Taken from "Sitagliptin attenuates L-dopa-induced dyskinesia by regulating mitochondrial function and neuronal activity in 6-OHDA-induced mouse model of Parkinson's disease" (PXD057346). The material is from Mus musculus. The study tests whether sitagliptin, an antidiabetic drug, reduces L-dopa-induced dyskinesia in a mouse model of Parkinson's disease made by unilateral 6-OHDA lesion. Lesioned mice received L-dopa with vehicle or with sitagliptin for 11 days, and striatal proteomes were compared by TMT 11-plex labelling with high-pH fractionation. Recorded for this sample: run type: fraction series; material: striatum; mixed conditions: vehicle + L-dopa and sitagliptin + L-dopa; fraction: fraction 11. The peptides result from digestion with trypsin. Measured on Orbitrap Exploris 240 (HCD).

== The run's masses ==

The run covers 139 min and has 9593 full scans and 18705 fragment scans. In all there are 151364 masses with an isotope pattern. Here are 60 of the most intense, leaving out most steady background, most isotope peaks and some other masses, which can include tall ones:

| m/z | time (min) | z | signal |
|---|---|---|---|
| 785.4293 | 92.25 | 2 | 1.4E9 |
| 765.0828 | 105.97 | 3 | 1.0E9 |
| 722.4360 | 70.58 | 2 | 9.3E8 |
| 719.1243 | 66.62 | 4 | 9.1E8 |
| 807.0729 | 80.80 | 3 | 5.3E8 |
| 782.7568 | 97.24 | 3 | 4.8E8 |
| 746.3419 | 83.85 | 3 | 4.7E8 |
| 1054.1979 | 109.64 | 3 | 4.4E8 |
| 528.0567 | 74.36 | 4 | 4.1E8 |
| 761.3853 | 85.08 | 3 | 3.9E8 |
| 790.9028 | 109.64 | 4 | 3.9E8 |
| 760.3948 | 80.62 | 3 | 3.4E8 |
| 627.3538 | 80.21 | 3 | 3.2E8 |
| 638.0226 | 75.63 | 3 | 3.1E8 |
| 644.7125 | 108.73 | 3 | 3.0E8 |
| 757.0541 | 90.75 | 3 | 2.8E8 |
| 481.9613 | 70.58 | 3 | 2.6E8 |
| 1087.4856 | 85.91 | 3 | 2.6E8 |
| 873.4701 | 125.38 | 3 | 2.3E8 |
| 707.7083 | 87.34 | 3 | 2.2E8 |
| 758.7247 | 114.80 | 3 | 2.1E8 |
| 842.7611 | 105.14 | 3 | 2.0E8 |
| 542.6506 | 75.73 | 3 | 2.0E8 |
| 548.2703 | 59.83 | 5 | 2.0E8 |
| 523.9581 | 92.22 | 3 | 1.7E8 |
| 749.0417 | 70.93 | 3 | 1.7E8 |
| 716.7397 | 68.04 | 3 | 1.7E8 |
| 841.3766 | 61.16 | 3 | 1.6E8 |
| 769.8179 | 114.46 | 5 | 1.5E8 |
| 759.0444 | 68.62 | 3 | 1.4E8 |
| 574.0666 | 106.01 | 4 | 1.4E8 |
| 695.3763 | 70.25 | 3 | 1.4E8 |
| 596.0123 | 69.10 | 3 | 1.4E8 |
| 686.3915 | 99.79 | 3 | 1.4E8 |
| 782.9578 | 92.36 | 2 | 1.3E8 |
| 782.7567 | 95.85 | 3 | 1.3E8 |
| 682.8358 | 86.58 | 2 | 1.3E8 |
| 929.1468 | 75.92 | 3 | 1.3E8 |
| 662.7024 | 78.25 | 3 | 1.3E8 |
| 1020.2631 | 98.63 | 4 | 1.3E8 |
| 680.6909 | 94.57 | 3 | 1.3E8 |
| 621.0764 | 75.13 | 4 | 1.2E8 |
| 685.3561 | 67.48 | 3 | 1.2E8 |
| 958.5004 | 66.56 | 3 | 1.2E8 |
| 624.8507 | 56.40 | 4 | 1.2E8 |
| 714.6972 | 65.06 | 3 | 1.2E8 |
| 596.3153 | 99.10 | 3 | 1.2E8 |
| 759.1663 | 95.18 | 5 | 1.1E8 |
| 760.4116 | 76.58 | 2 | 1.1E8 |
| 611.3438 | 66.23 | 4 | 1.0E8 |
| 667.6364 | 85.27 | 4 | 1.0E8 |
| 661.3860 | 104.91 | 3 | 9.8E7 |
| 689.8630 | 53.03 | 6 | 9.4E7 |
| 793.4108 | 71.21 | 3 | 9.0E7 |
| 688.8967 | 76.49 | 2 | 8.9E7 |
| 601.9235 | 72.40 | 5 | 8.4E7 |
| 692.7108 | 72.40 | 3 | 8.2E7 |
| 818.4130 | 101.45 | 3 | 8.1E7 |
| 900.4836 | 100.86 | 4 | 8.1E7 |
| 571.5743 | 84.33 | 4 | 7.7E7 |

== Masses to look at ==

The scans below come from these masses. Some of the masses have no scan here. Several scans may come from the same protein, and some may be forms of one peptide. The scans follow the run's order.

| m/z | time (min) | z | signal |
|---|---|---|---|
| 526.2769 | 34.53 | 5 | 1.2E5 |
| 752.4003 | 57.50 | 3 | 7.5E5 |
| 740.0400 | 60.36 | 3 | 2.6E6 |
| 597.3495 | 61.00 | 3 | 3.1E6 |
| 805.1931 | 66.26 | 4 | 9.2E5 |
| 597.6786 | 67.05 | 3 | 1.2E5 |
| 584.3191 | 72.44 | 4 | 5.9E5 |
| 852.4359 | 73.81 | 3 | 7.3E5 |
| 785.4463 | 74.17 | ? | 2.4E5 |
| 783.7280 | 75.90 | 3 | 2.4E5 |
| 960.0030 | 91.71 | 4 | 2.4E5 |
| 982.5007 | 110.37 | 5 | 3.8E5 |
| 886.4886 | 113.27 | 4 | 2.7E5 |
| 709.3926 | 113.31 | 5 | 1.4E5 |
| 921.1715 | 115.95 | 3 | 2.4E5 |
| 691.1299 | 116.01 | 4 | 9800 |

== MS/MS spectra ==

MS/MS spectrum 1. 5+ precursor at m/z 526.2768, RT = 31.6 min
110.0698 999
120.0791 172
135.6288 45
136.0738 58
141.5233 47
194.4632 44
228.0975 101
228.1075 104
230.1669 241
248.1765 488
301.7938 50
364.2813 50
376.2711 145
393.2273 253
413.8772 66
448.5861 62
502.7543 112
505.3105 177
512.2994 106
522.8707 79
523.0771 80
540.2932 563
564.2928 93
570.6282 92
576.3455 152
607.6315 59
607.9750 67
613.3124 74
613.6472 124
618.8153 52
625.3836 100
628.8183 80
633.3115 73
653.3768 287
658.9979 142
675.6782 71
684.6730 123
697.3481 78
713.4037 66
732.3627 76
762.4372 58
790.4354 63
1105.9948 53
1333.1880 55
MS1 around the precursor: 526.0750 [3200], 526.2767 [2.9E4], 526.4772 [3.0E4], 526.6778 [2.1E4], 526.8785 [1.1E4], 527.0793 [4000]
Top candidate: none found

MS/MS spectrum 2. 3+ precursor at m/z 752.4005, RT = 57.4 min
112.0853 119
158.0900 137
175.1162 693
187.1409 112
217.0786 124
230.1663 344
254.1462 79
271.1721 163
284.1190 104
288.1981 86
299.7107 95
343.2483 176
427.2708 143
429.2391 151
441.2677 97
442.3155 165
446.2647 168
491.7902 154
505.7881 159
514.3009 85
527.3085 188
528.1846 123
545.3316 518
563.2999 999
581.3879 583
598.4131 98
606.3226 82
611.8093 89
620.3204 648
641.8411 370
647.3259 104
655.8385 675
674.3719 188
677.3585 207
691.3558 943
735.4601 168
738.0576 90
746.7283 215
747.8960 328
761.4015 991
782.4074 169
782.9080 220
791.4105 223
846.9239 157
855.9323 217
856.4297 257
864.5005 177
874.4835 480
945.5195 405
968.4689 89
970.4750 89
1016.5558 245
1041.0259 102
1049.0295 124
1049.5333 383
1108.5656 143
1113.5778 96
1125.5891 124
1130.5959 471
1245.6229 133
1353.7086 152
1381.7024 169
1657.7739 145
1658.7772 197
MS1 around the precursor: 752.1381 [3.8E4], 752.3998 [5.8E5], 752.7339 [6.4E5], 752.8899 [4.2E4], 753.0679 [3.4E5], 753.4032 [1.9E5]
Top candidate: (+229.16)-LVRPGEEDNAAISEVGTIR (0.99)
Protein: Bone morphogenetic protein receptor type-2 (Bmpr2, O35607)
Ions assigned: 175.1162 is y1, 288.1981 is y2, 446.2647 is y4, 545.3316 is y5, 674.3719 is y6, 761.4015 is y7, 874.4835 is y8, 945.5195 is y9, 1016.5558 is y10, 1130.5959 is y11, 1245.6229 is y12, 1657.7739 is y16, 343.2483 is b1, 442.3155 is b2, 598.4131 is b3, 299.7107 is b3^2, 441.2677 is b6^2, 505.7881 is b7^2, 1125.5891 is b8, 563.2999 is b8^2, 620.3204 is b9^2, 655.8385 is b10^2, 1381.7024 is b11, 691.3558 is b11^2, 747.8960 is b12^2, 791.4105 is b13^2, 855.9323 is b14^2, 158.0900 is y1-NH3, 271.1721 is y2-NH3, 429.2391 is y4-NH3, 1113.5778 is y11-NH3, 581.3879 is b3-NH3, 735.4601 is b5-NH3, 864.5005 is b6-NH3, 1108.5656 is b8-NH3, 611.8093 is b9-NH3^2, 647.3259 is b10-NH3^2, 782.4074 is b13-H2O^2, 846.9239 is b14-H2O^2, 1353.7086 is a11, 746.7283 is prec-NH3^3, 217.0786 is int(SE), 284.1190 is int(PGE), 528.1846 is int(PGEED), 112.0853 is immonium R-NH3, 230.1663 is intact tag, 782.9080 is b13-H2O^2 M+1, 856.4297 is b14^2 M+1, 1658.7772 is y16 M+1

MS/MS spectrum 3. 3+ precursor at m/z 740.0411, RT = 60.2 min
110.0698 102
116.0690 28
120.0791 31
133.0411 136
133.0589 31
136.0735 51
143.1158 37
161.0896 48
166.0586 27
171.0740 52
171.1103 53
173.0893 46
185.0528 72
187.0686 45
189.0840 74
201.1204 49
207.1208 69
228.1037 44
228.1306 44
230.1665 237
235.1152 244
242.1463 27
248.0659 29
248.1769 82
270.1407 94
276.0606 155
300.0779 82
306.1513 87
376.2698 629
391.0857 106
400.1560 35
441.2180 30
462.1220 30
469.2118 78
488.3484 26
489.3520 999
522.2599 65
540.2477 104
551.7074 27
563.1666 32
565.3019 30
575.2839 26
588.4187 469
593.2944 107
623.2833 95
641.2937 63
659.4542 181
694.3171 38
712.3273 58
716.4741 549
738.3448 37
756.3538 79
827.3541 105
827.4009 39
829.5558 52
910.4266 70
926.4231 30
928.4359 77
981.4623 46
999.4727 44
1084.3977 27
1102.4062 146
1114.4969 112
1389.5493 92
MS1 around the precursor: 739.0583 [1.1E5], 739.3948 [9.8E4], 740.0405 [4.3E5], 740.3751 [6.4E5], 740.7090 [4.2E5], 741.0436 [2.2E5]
Top candidate: STVPHAYATADC(+57.02)DLGAVLK(+229.16) (0.99)
Protein: Pyruvate dehydrogenase protein X component, mitochondrial (Pdhx, Q8BKZ9)
Ions assigned: 376.2698 is y1, 489.3520 is y2, 588.4187 is y3, 659.4542 is y4, 716.4741 is y5, 829.5558 is y6, 189.0840 is b2, 522.2599 is b5, 593.2944 is b6, 756.3538 is b7, 928.4359 is b9, 999.4727 is b10, 1114.4969 is b11, 1389.5493 is b13, 171.0740 is b2-H2O, 270.1407 is b3-H2O, 575.2839 is b6-H2O, 738.3448 is b7-H2O, 910.4266 is b9-H2O, 981.4623 is b10-H2O, 161.0896 is a2, 565.3019 is a6, 143.1158 is int(LG-CO), 171.1103 is int(LG), 173.0893 is int(AT), 187.0686 is int(AD), 201.1204 is int(TV), 207.1208 is int(PH-CO), 228.1306 is int(GAV), 235.1152 is int(PH), 242.1463 is int(LGA), 248.0659 is int(DC(+57.02)-CO), 276.0606 is int(DC(+57.02)), 306.1513 is int(PHA), 391.0857 is int(DC(+57.02)D), 462.1220 is int(ADC(+57.02)D), 469.2118 is int(PHAY), 540.2477 is int(PHAYA), 641.2937 is int(PHAYAT), 110.0698 is immonium H, 133.0411 is immonium C(cam), 136.0735 is immonium Y, 230.1665 is intact tag

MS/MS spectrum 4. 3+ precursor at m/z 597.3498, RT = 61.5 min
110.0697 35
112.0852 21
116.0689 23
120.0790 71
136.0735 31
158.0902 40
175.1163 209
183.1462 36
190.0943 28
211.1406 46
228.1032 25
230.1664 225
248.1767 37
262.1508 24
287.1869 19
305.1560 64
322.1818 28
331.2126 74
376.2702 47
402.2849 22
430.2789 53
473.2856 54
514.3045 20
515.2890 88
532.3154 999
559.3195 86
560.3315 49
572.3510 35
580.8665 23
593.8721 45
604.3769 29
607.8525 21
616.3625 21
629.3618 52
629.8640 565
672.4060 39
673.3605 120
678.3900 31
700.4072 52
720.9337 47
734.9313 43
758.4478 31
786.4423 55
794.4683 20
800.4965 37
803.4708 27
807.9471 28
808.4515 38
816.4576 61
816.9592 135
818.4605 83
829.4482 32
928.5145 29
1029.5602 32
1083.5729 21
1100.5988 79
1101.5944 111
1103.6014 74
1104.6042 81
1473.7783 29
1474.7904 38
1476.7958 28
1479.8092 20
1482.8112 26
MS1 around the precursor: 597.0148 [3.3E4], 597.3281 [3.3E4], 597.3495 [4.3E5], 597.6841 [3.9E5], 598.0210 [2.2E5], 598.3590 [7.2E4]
Top candidate: (+229.16)-TVENIK(+229.16)DPLFR (0.99)
Protein: Cytoplasmic dynein 1 heavy chain 1 (Dync1h1, Q9JHU4)
Ions assigned: 175.1163 is y1, 322.1818 is y2, 532.3154 is y4, 616.3625 is y8^2, 331.2126 is b1, 430.2789 is b2, 559.3195 is b3, 673.3605 is b4, 786.4423 is b5, 572.3510 is b6^2, 629.8640 is b7^2, 678.3900 is b8^2, 734.9313 is b9^2, 158.0902 is y1-NH3, 305.1560 is y2-NH3, 514.3045 is y4-H2O, 515.2890 is y4-NH3, 607.8525 is y8-NH3^2, 402.2849 is a2, 758.4478 is a5, 183.1462 is int(PL-CO), 211.1406 is int(PL), 473.2856 is int(K(+229.16)D), 700.4072 is int(NIK(+229.16)D), 112.0852 is immonium R-NH3, 120.0790 is immonium F, 230.1664 is intact tag

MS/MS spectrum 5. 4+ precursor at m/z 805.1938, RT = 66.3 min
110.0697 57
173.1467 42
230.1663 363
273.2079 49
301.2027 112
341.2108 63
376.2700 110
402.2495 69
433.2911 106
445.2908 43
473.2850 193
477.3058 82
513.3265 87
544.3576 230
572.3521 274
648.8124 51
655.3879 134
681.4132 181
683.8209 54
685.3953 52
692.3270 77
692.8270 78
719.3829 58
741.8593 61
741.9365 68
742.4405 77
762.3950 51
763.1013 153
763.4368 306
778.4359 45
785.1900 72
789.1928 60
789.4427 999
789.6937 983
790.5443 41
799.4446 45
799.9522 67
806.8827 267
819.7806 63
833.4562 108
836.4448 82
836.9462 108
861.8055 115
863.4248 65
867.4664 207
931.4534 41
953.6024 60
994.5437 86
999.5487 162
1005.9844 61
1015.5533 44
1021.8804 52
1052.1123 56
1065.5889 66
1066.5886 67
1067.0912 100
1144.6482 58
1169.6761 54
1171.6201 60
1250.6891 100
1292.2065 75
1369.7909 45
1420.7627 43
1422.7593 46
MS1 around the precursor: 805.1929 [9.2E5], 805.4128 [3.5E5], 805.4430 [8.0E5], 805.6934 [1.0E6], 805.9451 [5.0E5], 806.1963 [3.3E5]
Top candidate: (+229.16)-ATAVM(+15.99)PDGQFK(+229.16)DISLSEYK(+229.16)GK(+229.16) (0.99)
Protein: Peroxiredoxin-1 (Prdx1, P35700)
Ions assigned: 376.2700 is y1, 433.2911 is y2, 790.5443 is y3, 953.6024 is y4, 477.3058 is y4^2, 1169.6761 is y6, 1369.7909 is y8, 685.3953 is y8^2, 741.9365 is y9^2, 799.4446 is y10^2, 763.1013 is y14^3, 301.2027 is b1, 402.2495 is b2, 473.2850 is b3, 572.3521 is b4, 719.3829 is b5, 931.4534 is b7, 655.3879 is b5-CH4SO, 867.4664 is b7-CH4SO, 273.2079 is a1, 445.2908 is a3, 544.3576 is a4, 789.1928 is prec-CH4SO^4, 230.1663 is intact tag, 742.4405 is y9^2 M+1, 763.4368 is y14^3 M+1, 799.9522 is y10^2 M+1

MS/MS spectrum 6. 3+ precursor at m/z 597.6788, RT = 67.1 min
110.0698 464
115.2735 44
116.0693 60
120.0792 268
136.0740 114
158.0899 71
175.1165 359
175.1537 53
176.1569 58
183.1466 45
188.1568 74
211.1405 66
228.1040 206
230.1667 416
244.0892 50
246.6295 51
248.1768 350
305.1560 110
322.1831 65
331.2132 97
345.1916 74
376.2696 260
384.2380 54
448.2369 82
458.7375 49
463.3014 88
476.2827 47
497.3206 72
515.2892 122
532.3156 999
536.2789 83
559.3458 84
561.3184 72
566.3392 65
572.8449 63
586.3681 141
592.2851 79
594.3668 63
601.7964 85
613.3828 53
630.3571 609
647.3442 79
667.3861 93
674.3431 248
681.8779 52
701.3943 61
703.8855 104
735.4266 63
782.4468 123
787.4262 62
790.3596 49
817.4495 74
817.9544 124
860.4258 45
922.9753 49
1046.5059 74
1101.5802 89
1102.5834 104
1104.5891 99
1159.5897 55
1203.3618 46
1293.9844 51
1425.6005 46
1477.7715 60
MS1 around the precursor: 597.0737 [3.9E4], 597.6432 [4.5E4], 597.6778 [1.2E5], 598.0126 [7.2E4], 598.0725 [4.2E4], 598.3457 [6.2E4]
Against scan 4, the neutral mass is about 0.99 Da heavier. Recurring here: that scan's b1, y1, y2 and y4. Shifted by that mass, divided by the ion's charge: scan 4's b4 to 674.3431, b5 to 787.4262, b6^2 to 572.8449, b7^2 to 630.3571, b9^2 to 735.4266.
Top candidate: (+229.16)-TVEN(+0.98)IK(+229.16)DPLFR (0.98)
Protein: Cytoplasmic dynein 1 heavy chain 1 (Dync1h1, Q9JHU4)
Ions assigned: 175.1165 is y1, 322.1831 is y2, 532.3156 is y4, 647.3442 is y5, 559.3458 is y7^2, 331.2132 is b1, 674.3431 is b4, 787.4262 is b5, 572.8449 is b6^2, 630.3571 is b7^2, 735.4266 is b9^2, 158.0899 is y1-NH3, 305.1560 is y2-NH3, 515.2892 is y4-NH3, 183.1466 is int(PL-CO), 211.1405 is int(PL), 586.3681 is int(N(+0.98)IK(+229.16)), 701.3943 is int(N(+0.98)IK(+229.16)D), 120.0792 is immonium F, 230.1667 is intact tag

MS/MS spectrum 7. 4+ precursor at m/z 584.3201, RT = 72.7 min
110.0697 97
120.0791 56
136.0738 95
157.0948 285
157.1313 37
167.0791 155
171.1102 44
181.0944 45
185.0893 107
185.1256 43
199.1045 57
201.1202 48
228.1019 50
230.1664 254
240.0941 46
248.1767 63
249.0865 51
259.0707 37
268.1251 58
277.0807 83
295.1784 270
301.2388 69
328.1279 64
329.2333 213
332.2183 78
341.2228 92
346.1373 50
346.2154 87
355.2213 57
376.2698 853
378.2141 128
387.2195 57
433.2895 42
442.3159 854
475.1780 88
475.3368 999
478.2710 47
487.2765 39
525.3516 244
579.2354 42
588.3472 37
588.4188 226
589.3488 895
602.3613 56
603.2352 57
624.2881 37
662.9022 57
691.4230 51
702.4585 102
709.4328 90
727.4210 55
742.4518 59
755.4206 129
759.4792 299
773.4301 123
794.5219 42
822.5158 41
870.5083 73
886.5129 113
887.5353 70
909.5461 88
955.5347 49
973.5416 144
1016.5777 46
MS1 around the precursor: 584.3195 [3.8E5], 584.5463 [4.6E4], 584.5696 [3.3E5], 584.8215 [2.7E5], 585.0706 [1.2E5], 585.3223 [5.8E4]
Top candidate: (+229.16)-VLM(+15.99)PSLSPTM(+15.99)EQGNIVK(+229.16) (0.99)
Protein: Pyruvate dehydrogenase protein X component, mitochondrial (Pdhx, Q8BKZ9)
Ions assigned: 376.2698 is y1, 475.3368 is y2, 588.4188 is y3, 702.4585 is y4, 759.4792 is y5, 887.5353 is y6, 1016.5777 is y7, 329.2333 is b1, 442.3159 is b2, 589.3488 is b3, 773.4301 is b5, 886.5129 is b6, 973.5416 is b7, 742.4518 is y5-NH3, 870.5083 is y6-NH3, 525.3516 is b3-CH4SO, 709.4328 is b5-CH4SO, 755.4206 is b5-H2O, 822.5158 is b6-CH4SO, 909.5461 is b7-CH4SO, 955.5347 is b7-H2O, 301.2388 is a1, 157.0948 is int(PS-CO), 167.0791 is int(PS-H2O), 171.1102 is int(PT-CO), 181.0944 is int(PT-H2O), 185.0893 is int(PS), 199.1045 is int(PT), 201.1202 is int(SL), 249.0865 is int(TM(+15.99)), 259.0707 is int(M(+15.99)E-H2O), 277.0807 is int(M(+15.99)E), 328.1279 is int(PTM(+15.99)-H2O), 346.1373 is int(PTM(+15.99)), 475.1780 is int(PTM(+15.99)E), 603.2352 is int(PTM(+15.99)EQ), 230.1664 is intact tag

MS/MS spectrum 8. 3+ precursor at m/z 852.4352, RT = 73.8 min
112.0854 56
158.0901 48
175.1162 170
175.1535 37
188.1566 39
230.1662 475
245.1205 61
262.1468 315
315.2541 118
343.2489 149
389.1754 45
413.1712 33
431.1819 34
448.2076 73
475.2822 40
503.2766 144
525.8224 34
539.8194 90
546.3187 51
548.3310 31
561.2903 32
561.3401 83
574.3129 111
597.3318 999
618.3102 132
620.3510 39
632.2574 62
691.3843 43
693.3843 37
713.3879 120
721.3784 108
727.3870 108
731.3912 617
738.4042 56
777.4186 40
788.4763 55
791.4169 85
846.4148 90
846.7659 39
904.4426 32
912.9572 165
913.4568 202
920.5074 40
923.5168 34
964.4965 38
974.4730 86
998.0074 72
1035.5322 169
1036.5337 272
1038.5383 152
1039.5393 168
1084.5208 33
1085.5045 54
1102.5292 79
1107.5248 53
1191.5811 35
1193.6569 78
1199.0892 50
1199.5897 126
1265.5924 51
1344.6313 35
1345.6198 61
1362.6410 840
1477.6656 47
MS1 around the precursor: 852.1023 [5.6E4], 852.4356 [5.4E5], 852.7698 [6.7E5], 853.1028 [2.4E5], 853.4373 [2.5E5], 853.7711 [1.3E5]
Top candidate: (+229.16)-LC(+57.02)AFK(+229.16)DPYQQDLGIGESR (0.99)
Protein: Bone morphogenetic protein receptor type-2 (Bmpr2, O35607)
Ions assigned: 175.1162 is y1, 262.1468 is y2, 448.2076 is y4, 561.2903 is y5, 618.3102 is y6, 731.3912 is y7, 846.4148 is y8, 974.4730 is y9, 1102.5292 is y10, 1265.5924 is y11, 1362.6410 is y12, 1477.6656 is y13, 343.2489 is b1, 503.2766 is b2, 574.3129 is b3, 721.3784 is b4, 539.8194 is b5^2, 1193.6569 is b6, 597.3318 is b6^2, 727.3870 is b8^2, 791.4169 is b9^2, 912.9572 is b11^2, 998.0074 is b13^2, 158.0901 is y1-NH3, 245.1205 is y2-NH3, 431.1819 is y4-NH3, 713.3879 is y7-H2O, 1084.5208 is y10-H2O, 1085.5045 is y10-NH3, 1344.6313 is y12-H2O, 1345.6198 is y12-NH3, 904.4426 is b11-NH3^2, 315.2541 is a1, 475.2822 is a2, 546.3187 is a3, 693.3843 is a4, 846.7659 is prec-NH3^3, 389.1754 is int(PYQ), 620.3510 is int(FK(+229.16)D), 632.2574 is int(PYQQD), 691.3843 is int(AFK(+229.16)D), 112.0854 is immonium R-NH3, 230.1662 is intact tag, 913.4568 is b11^2 M+1

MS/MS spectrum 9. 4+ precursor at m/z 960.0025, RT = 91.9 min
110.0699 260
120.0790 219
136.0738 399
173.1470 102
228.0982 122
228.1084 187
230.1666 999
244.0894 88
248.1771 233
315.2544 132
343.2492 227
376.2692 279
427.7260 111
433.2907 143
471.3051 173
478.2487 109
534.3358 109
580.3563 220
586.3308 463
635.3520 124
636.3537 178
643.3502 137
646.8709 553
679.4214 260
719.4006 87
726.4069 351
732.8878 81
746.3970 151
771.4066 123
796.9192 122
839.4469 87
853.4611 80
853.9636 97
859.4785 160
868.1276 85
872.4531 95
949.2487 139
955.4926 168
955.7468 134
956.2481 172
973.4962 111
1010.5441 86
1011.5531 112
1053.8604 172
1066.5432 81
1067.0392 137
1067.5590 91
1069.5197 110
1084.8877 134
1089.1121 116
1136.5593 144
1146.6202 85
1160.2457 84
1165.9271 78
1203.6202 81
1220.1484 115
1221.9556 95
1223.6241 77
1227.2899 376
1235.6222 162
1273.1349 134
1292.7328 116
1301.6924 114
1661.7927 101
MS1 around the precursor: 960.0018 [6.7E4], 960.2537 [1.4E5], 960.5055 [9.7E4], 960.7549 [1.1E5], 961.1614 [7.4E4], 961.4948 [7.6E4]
Top candidate: (+229.16)-IQDGQTTYVYFDNK(+229.16)IQGDLAGRTDVFGK(+229.16) (0.99)
Protein: Junctional adhesion molecule C (Jam3, Q9D8B7)
Ions assigned: 376.2692 is y1, 433.2907 is y2, 580.3563 is y3, 679.4214 is y4, 1292.7328 is y10, 646.8709 is y10^2, 732.8878 is y12^2, 796.9192 is y13^2, 853.4611 is y14^2, 1089.1121 is y16^2, 726.4069 is y16^3, 1146.6202 is y17^2, 1220.1484 is y18^2, 1301.6924 is y19^2, 868.1276 is y19^3, 343.2492 is b1, 471.3051 is b2, 586.3308 is b3, 643.3502 is b4, 771.4066 is b5, 872.4531 is b6, 973.4962 is b7, 1136.5593 is b8, 1235.6222 is b9, 1066.5432 is b14^2, 1273.1349 is b18^2, 955.4926 is b7-H2O, 315.2544 is a1, 955.7468 is prec-NH3^4, 244.0894 is int(QD), 120.0790 is immonium F, 136.0738 is immonium Y, 230.1666 is intact tag, 853.9636 is y14^2 M+1, 1067.0392 is b14^2 M+1

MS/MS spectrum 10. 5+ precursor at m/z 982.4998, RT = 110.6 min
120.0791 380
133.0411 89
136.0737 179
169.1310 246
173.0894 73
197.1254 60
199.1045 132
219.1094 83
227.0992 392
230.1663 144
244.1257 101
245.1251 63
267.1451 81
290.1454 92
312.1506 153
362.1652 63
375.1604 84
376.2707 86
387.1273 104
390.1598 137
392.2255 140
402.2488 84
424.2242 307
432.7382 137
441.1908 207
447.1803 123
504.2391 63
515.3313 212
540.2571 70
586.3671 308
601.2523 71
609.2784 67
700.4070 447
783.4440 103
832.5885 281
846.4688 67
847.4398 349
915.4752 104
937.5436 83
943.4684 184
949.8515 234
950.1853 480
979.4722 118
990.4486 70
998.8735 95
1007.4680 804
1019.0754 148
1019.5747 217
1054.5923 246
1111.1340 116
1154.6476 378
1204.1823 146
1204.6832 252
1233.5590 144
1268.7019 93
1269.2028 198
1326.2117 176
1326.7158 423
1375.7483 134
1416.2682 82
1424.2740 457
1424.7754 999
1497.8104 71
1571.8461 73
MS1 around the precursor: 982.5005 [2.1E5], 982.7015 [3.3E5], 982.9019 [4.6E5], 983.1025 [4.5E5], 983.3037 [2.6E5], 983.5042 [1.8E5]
Top candidate: (+229.16)-ATIANM(+15.99)C(+57.02)PEYGATAAFFPVDEVSIAYLLQTGREEDK(+229.16)VK(+229.16) (0.99)
Protein: Cytoplasmic aconitate hydratase (Aco1, P28271)
Ions assigned: 376.2707 is y1, 832.5885 is y3, 937.5436 is y12^2, 1019.0754 is y13^2, 1054.5923 is y14^2, 1111.1340 is y15^2, 1154.6476 is y16^2, 1204.1823 is y17^2, 1268.7019 is y18^2, 1326.2117 is y19^2, 1375.7483 is y20^2, 1424.2740 is y21^2, 949.8515 is y21^3, 1497.8104 is y22^2, 998.8735 is y22^3, 402.2488 is b2, 515.3313 is b3, 586.3671 is b4, 700.4070 is b5, 847.4398 is b6, 1007.4680 is b7, 1233.5590 is b9, 783.4440 is b6-CH4SO, 943.4684 is b7-CH4SO, 990.4486 is b7-NH3, 979.4722 is a7, 169.1310 is int(PV-CO), 173.0894 is int(AT), 197.1254 is int(PV), 199.1045 is int(PE-CO), 219.1094 is int(AF), 227.0992 is int(PE), 244.1257 is int(ATA), 245.1251 is int(FP), 290.1454 is int(AAF), 312.1506 is int(PVD), 387.1273 is int(C(+57.02)PE), 390.1598 is int(PEY), 441.1908 is int(PVDE), 447.1803 is int(PEYG), 540.2571 is int(PVDEV), 120.0791 is immonium F, 133.0411 is immonium C(cam), 136.0737 is immonium Y, 230.1663 is intact tag, 950.1853 is y21^3 M+1, 1019.5747 is y13^2 M+1, 1204.6832 is y17^2 M+1, 1269.2028 is y18^2 M+1, 1326.7158 is y19^2 M+1, 1424.7754 is y21^2 M+1

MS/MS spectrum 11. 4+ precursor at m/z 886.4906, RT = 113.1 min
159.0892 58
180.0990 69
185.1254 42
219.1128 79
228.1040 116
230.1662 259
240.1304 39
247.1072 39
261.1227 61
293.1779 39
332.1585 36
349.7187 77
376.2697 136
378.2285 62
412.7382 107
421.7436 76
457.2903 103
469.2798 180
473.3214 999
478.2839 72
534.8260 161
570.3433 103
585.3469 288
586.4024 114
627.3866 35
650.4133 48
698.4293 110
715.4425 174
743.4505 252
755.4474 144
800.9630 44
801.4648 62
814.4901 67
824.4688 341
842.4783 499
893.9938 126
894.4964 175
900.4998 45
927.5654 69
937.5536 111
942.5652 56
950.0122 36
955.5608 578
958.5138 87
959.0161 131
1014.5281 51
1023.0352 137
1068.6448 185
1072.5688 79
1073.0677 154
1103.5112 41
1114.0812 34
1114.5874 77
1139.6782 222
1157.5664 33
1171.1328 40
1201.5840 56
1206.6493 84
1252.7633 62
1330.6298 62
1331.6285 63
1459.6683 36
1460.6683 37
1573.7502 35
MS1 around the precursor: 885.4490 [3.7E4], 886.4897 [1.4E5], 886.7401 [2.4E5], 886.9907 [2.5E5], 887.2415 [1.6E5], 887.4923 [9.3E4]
Top candidate: (+229.16)-NIQLGSLIALM(+15.99)VEEGEDWK(+229.16)QVEIPK(+229.16) (0.99)
Protein: Pyruvate dehydrogenase protein X component, mitochondrial (Pdhx, Q8BKZ9)
Ions assigned: 376.2697 is y1, 473.3214 is y2, 586.4024 is y3, 715.4425 is y4, 942.5652 is y6, 650.4133 is y7^2, 743.4505 is y8^2, 800.9630 is y9^2, 893.9938 is y11^2, 958.5138 is y12^2, 1023.0352 is y13^2, 1072.5688 is y14^2, 457.2903 is b2, 585.3469 is b3, 698.4293 is b4, 755.4474 is b5, 842.4783 is b6, 955.5608 is b7, 1068.6448 is b8, 1139.6782 is b9, 1252.7633 is b10, 1014.5281 is y13-NH3^2, 824.4688 is b6-H2O, 937.5536 is b7-H2O, 814.4901 is a6, 927.5654 is a7, 185.1254 is int(IA), 219.1128 is int(M(+15.99)V-CO), 247.1072 is int(M(+15.99)V), 261.1227 is int(LM(+15.99)), 332.1585 is int(ALM(+15.99)), 159.0892 is immonium W, 230.1662 is intact tag, 801.4648 is y9^2 M+1, 894.4964 is y11^2 M+1, 959.0161 is y12^2 M+1, 1073.0677 is y14^2 M+1

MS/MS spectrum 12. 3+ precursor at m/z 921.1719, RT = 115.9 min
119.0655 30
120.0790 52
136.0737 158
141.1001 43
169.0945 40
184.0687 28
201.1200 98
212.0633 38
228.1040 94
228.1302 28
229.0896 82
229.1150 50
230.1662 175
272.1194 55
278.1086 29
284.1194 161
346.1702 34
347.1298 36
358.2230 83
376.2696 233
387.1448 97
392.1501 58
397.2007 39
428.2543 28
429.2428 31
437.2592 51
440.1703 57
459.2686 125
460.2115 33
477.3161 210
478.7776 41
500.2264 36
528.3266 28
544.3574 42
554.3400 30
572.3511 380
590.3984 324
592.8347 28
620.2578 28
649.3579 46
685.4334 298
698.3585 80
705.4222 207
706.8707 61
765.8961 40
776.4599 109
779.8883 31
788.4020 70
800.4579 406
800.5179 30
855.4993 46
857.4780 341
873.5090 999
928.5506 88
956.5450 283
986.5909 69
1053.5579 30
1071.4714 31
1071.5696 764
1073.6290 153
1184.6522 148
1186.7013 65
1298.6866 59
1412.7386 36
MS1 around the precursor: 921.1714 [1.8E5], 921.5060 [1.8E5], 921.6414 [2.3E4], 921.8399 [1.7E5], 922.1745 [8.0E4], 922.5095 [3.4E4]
Top candidate: (+229.16)-QTIIDGVDINNYLSLPADLTK(+229.16) (0.99)
Protein: Rap guanine nucleotide exchange factor (GEF) 6 (Rapgef6, Q5NCJ1)
Ions assigned: 376.2696 is y1, 477.3161 is y2, 590.3984 is y3, 705.4222 is y4, 776.4599 is y5, 873.5090 is y6, 437.2592 is y6^2, 986.5909 is y7, 1073.6290 is y8, 1186.7013 is y9, 358.2230 is b1, 459.2686 is b2, 572.3511 is b3, 685.4334 is b4, 800.4579 is b5, 857.4780 is b6, 956.5450 is b7, 1071.5696 is b8, 1184.6522 is b9, 1298.6866 is b10, 1412.7386 is b11, 855.4993 is y6-H2O, 428.2543 is y6-H2O^2, 554.3400 is b3-H2O, 1053.5579 is b8-H2O, 544.3574 is a3, 928.5506 is a7, 141.1001 is int(PA-CO), 169.0945 is int(PA), 201.1200 is int(LS), 228.1302 is int(IN), 229.0896 is int(NN), 229.1150 is int(ID), 272.1194 is int(DGV), 278.1086 is int(NY), 284.1194 is int(PAD), 387.1448 is int(DGVD), 392.1501 is int(NNY), 397.2007 is int(LPAD), 136.0737 is immonium Y, 230.1662 is intact tag

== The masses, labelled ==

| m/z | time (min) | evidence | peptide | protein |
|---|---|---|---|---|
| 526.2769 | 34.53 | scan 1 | unknown | - |
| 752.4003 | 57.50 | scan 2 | (+229.16)-LVRPGEEDNAAISEVGTIR | Bmpr2 |
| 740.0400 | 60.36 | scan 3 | STVPHAYATADC(+57.02)DLGAVLK(+229.16) | Pdhx |
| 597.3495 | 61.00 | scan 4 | (+229.16)-TVENIK(+229.16)DPLFR | Dync1h1 |
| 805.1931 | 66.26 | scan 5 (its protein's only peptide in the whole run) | (+229.16)-ATAVM(+15.99)PDGQFK(+229.16)DISLSEYK(+229.16)GK(+229.16) | Prdx1 (rests on one peptide) |
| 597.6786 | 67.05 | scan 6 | (+229.16)-TVEN(+0.98)IK(+229.16)DPLFR | Dync1h1 |
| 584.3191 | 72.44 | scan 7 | (+229.16)-VLM(+15.99)PSLSPTM(+15.99)EQGNIVK(+229.16) | Pdhx |
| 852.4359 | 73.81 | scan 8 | (+229.16)-LC(+57.02)AFK(+229.16)DPYQQDLGIGESR | Bmpr2 |
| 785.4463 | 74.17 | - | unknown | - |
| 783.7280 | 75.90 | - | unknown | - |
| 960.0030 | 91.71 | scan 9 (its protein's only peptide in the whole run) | (+229.16)-IQDGQTTYVYFDNK(+229.16)IQGDLAGRTDVFGK(+229.16) | Jam3 (rests on one peptide) |
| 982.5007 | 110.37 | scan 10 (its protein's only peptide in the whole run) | (+229.16)-ATIANM(+15.99)C(+57.02)PEYGATAAFFPVDEVSIAYLLQTGREEDK(+229.16)VK(+229.16) | Aco1 (rests on one peptide) |
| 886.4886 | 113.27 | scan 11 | (+229.16)-NIQLGSLIALM(+15.99)VEEGEDWK(+229.16)QVEIPK(+229.16) | Pdhx |
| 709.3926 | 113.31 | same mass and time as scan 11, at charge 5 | (+229.16)-NIQLGSLIALM(+15.99)VEEGEDWK(+229.16)QVEIPK(+229.16) | Pdhx |
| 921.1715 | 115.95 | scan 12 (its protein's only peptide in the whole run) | (+229.16)-QTIIDGVDINNYLSLPADLTK(+229.16) | Rapgef6 (rests on one peptide) |
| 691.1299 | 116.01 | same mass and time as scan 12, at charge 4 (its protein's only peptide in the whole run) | (+229.16)-QTIIDGVDINNYLSLPADLTK(+229.16) | Rapgef6 (rests on one peptide) |

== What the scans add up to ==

- Scans 2 and 8: 2 peptides of Bone morphogenetic protein receptor type-2 (Bmpr2, O35607). These scans cover residues 33-50 and 363-381 of its 1038 residues.
- Scans 3, 7 and 11: 3 peptides of Pyruvate dehydrogenase protein X component, mitochondrial (Pdhx, Q8BKZ9). These scans cover residues 59-75, 121-145 and 296-314 of its 501 residues.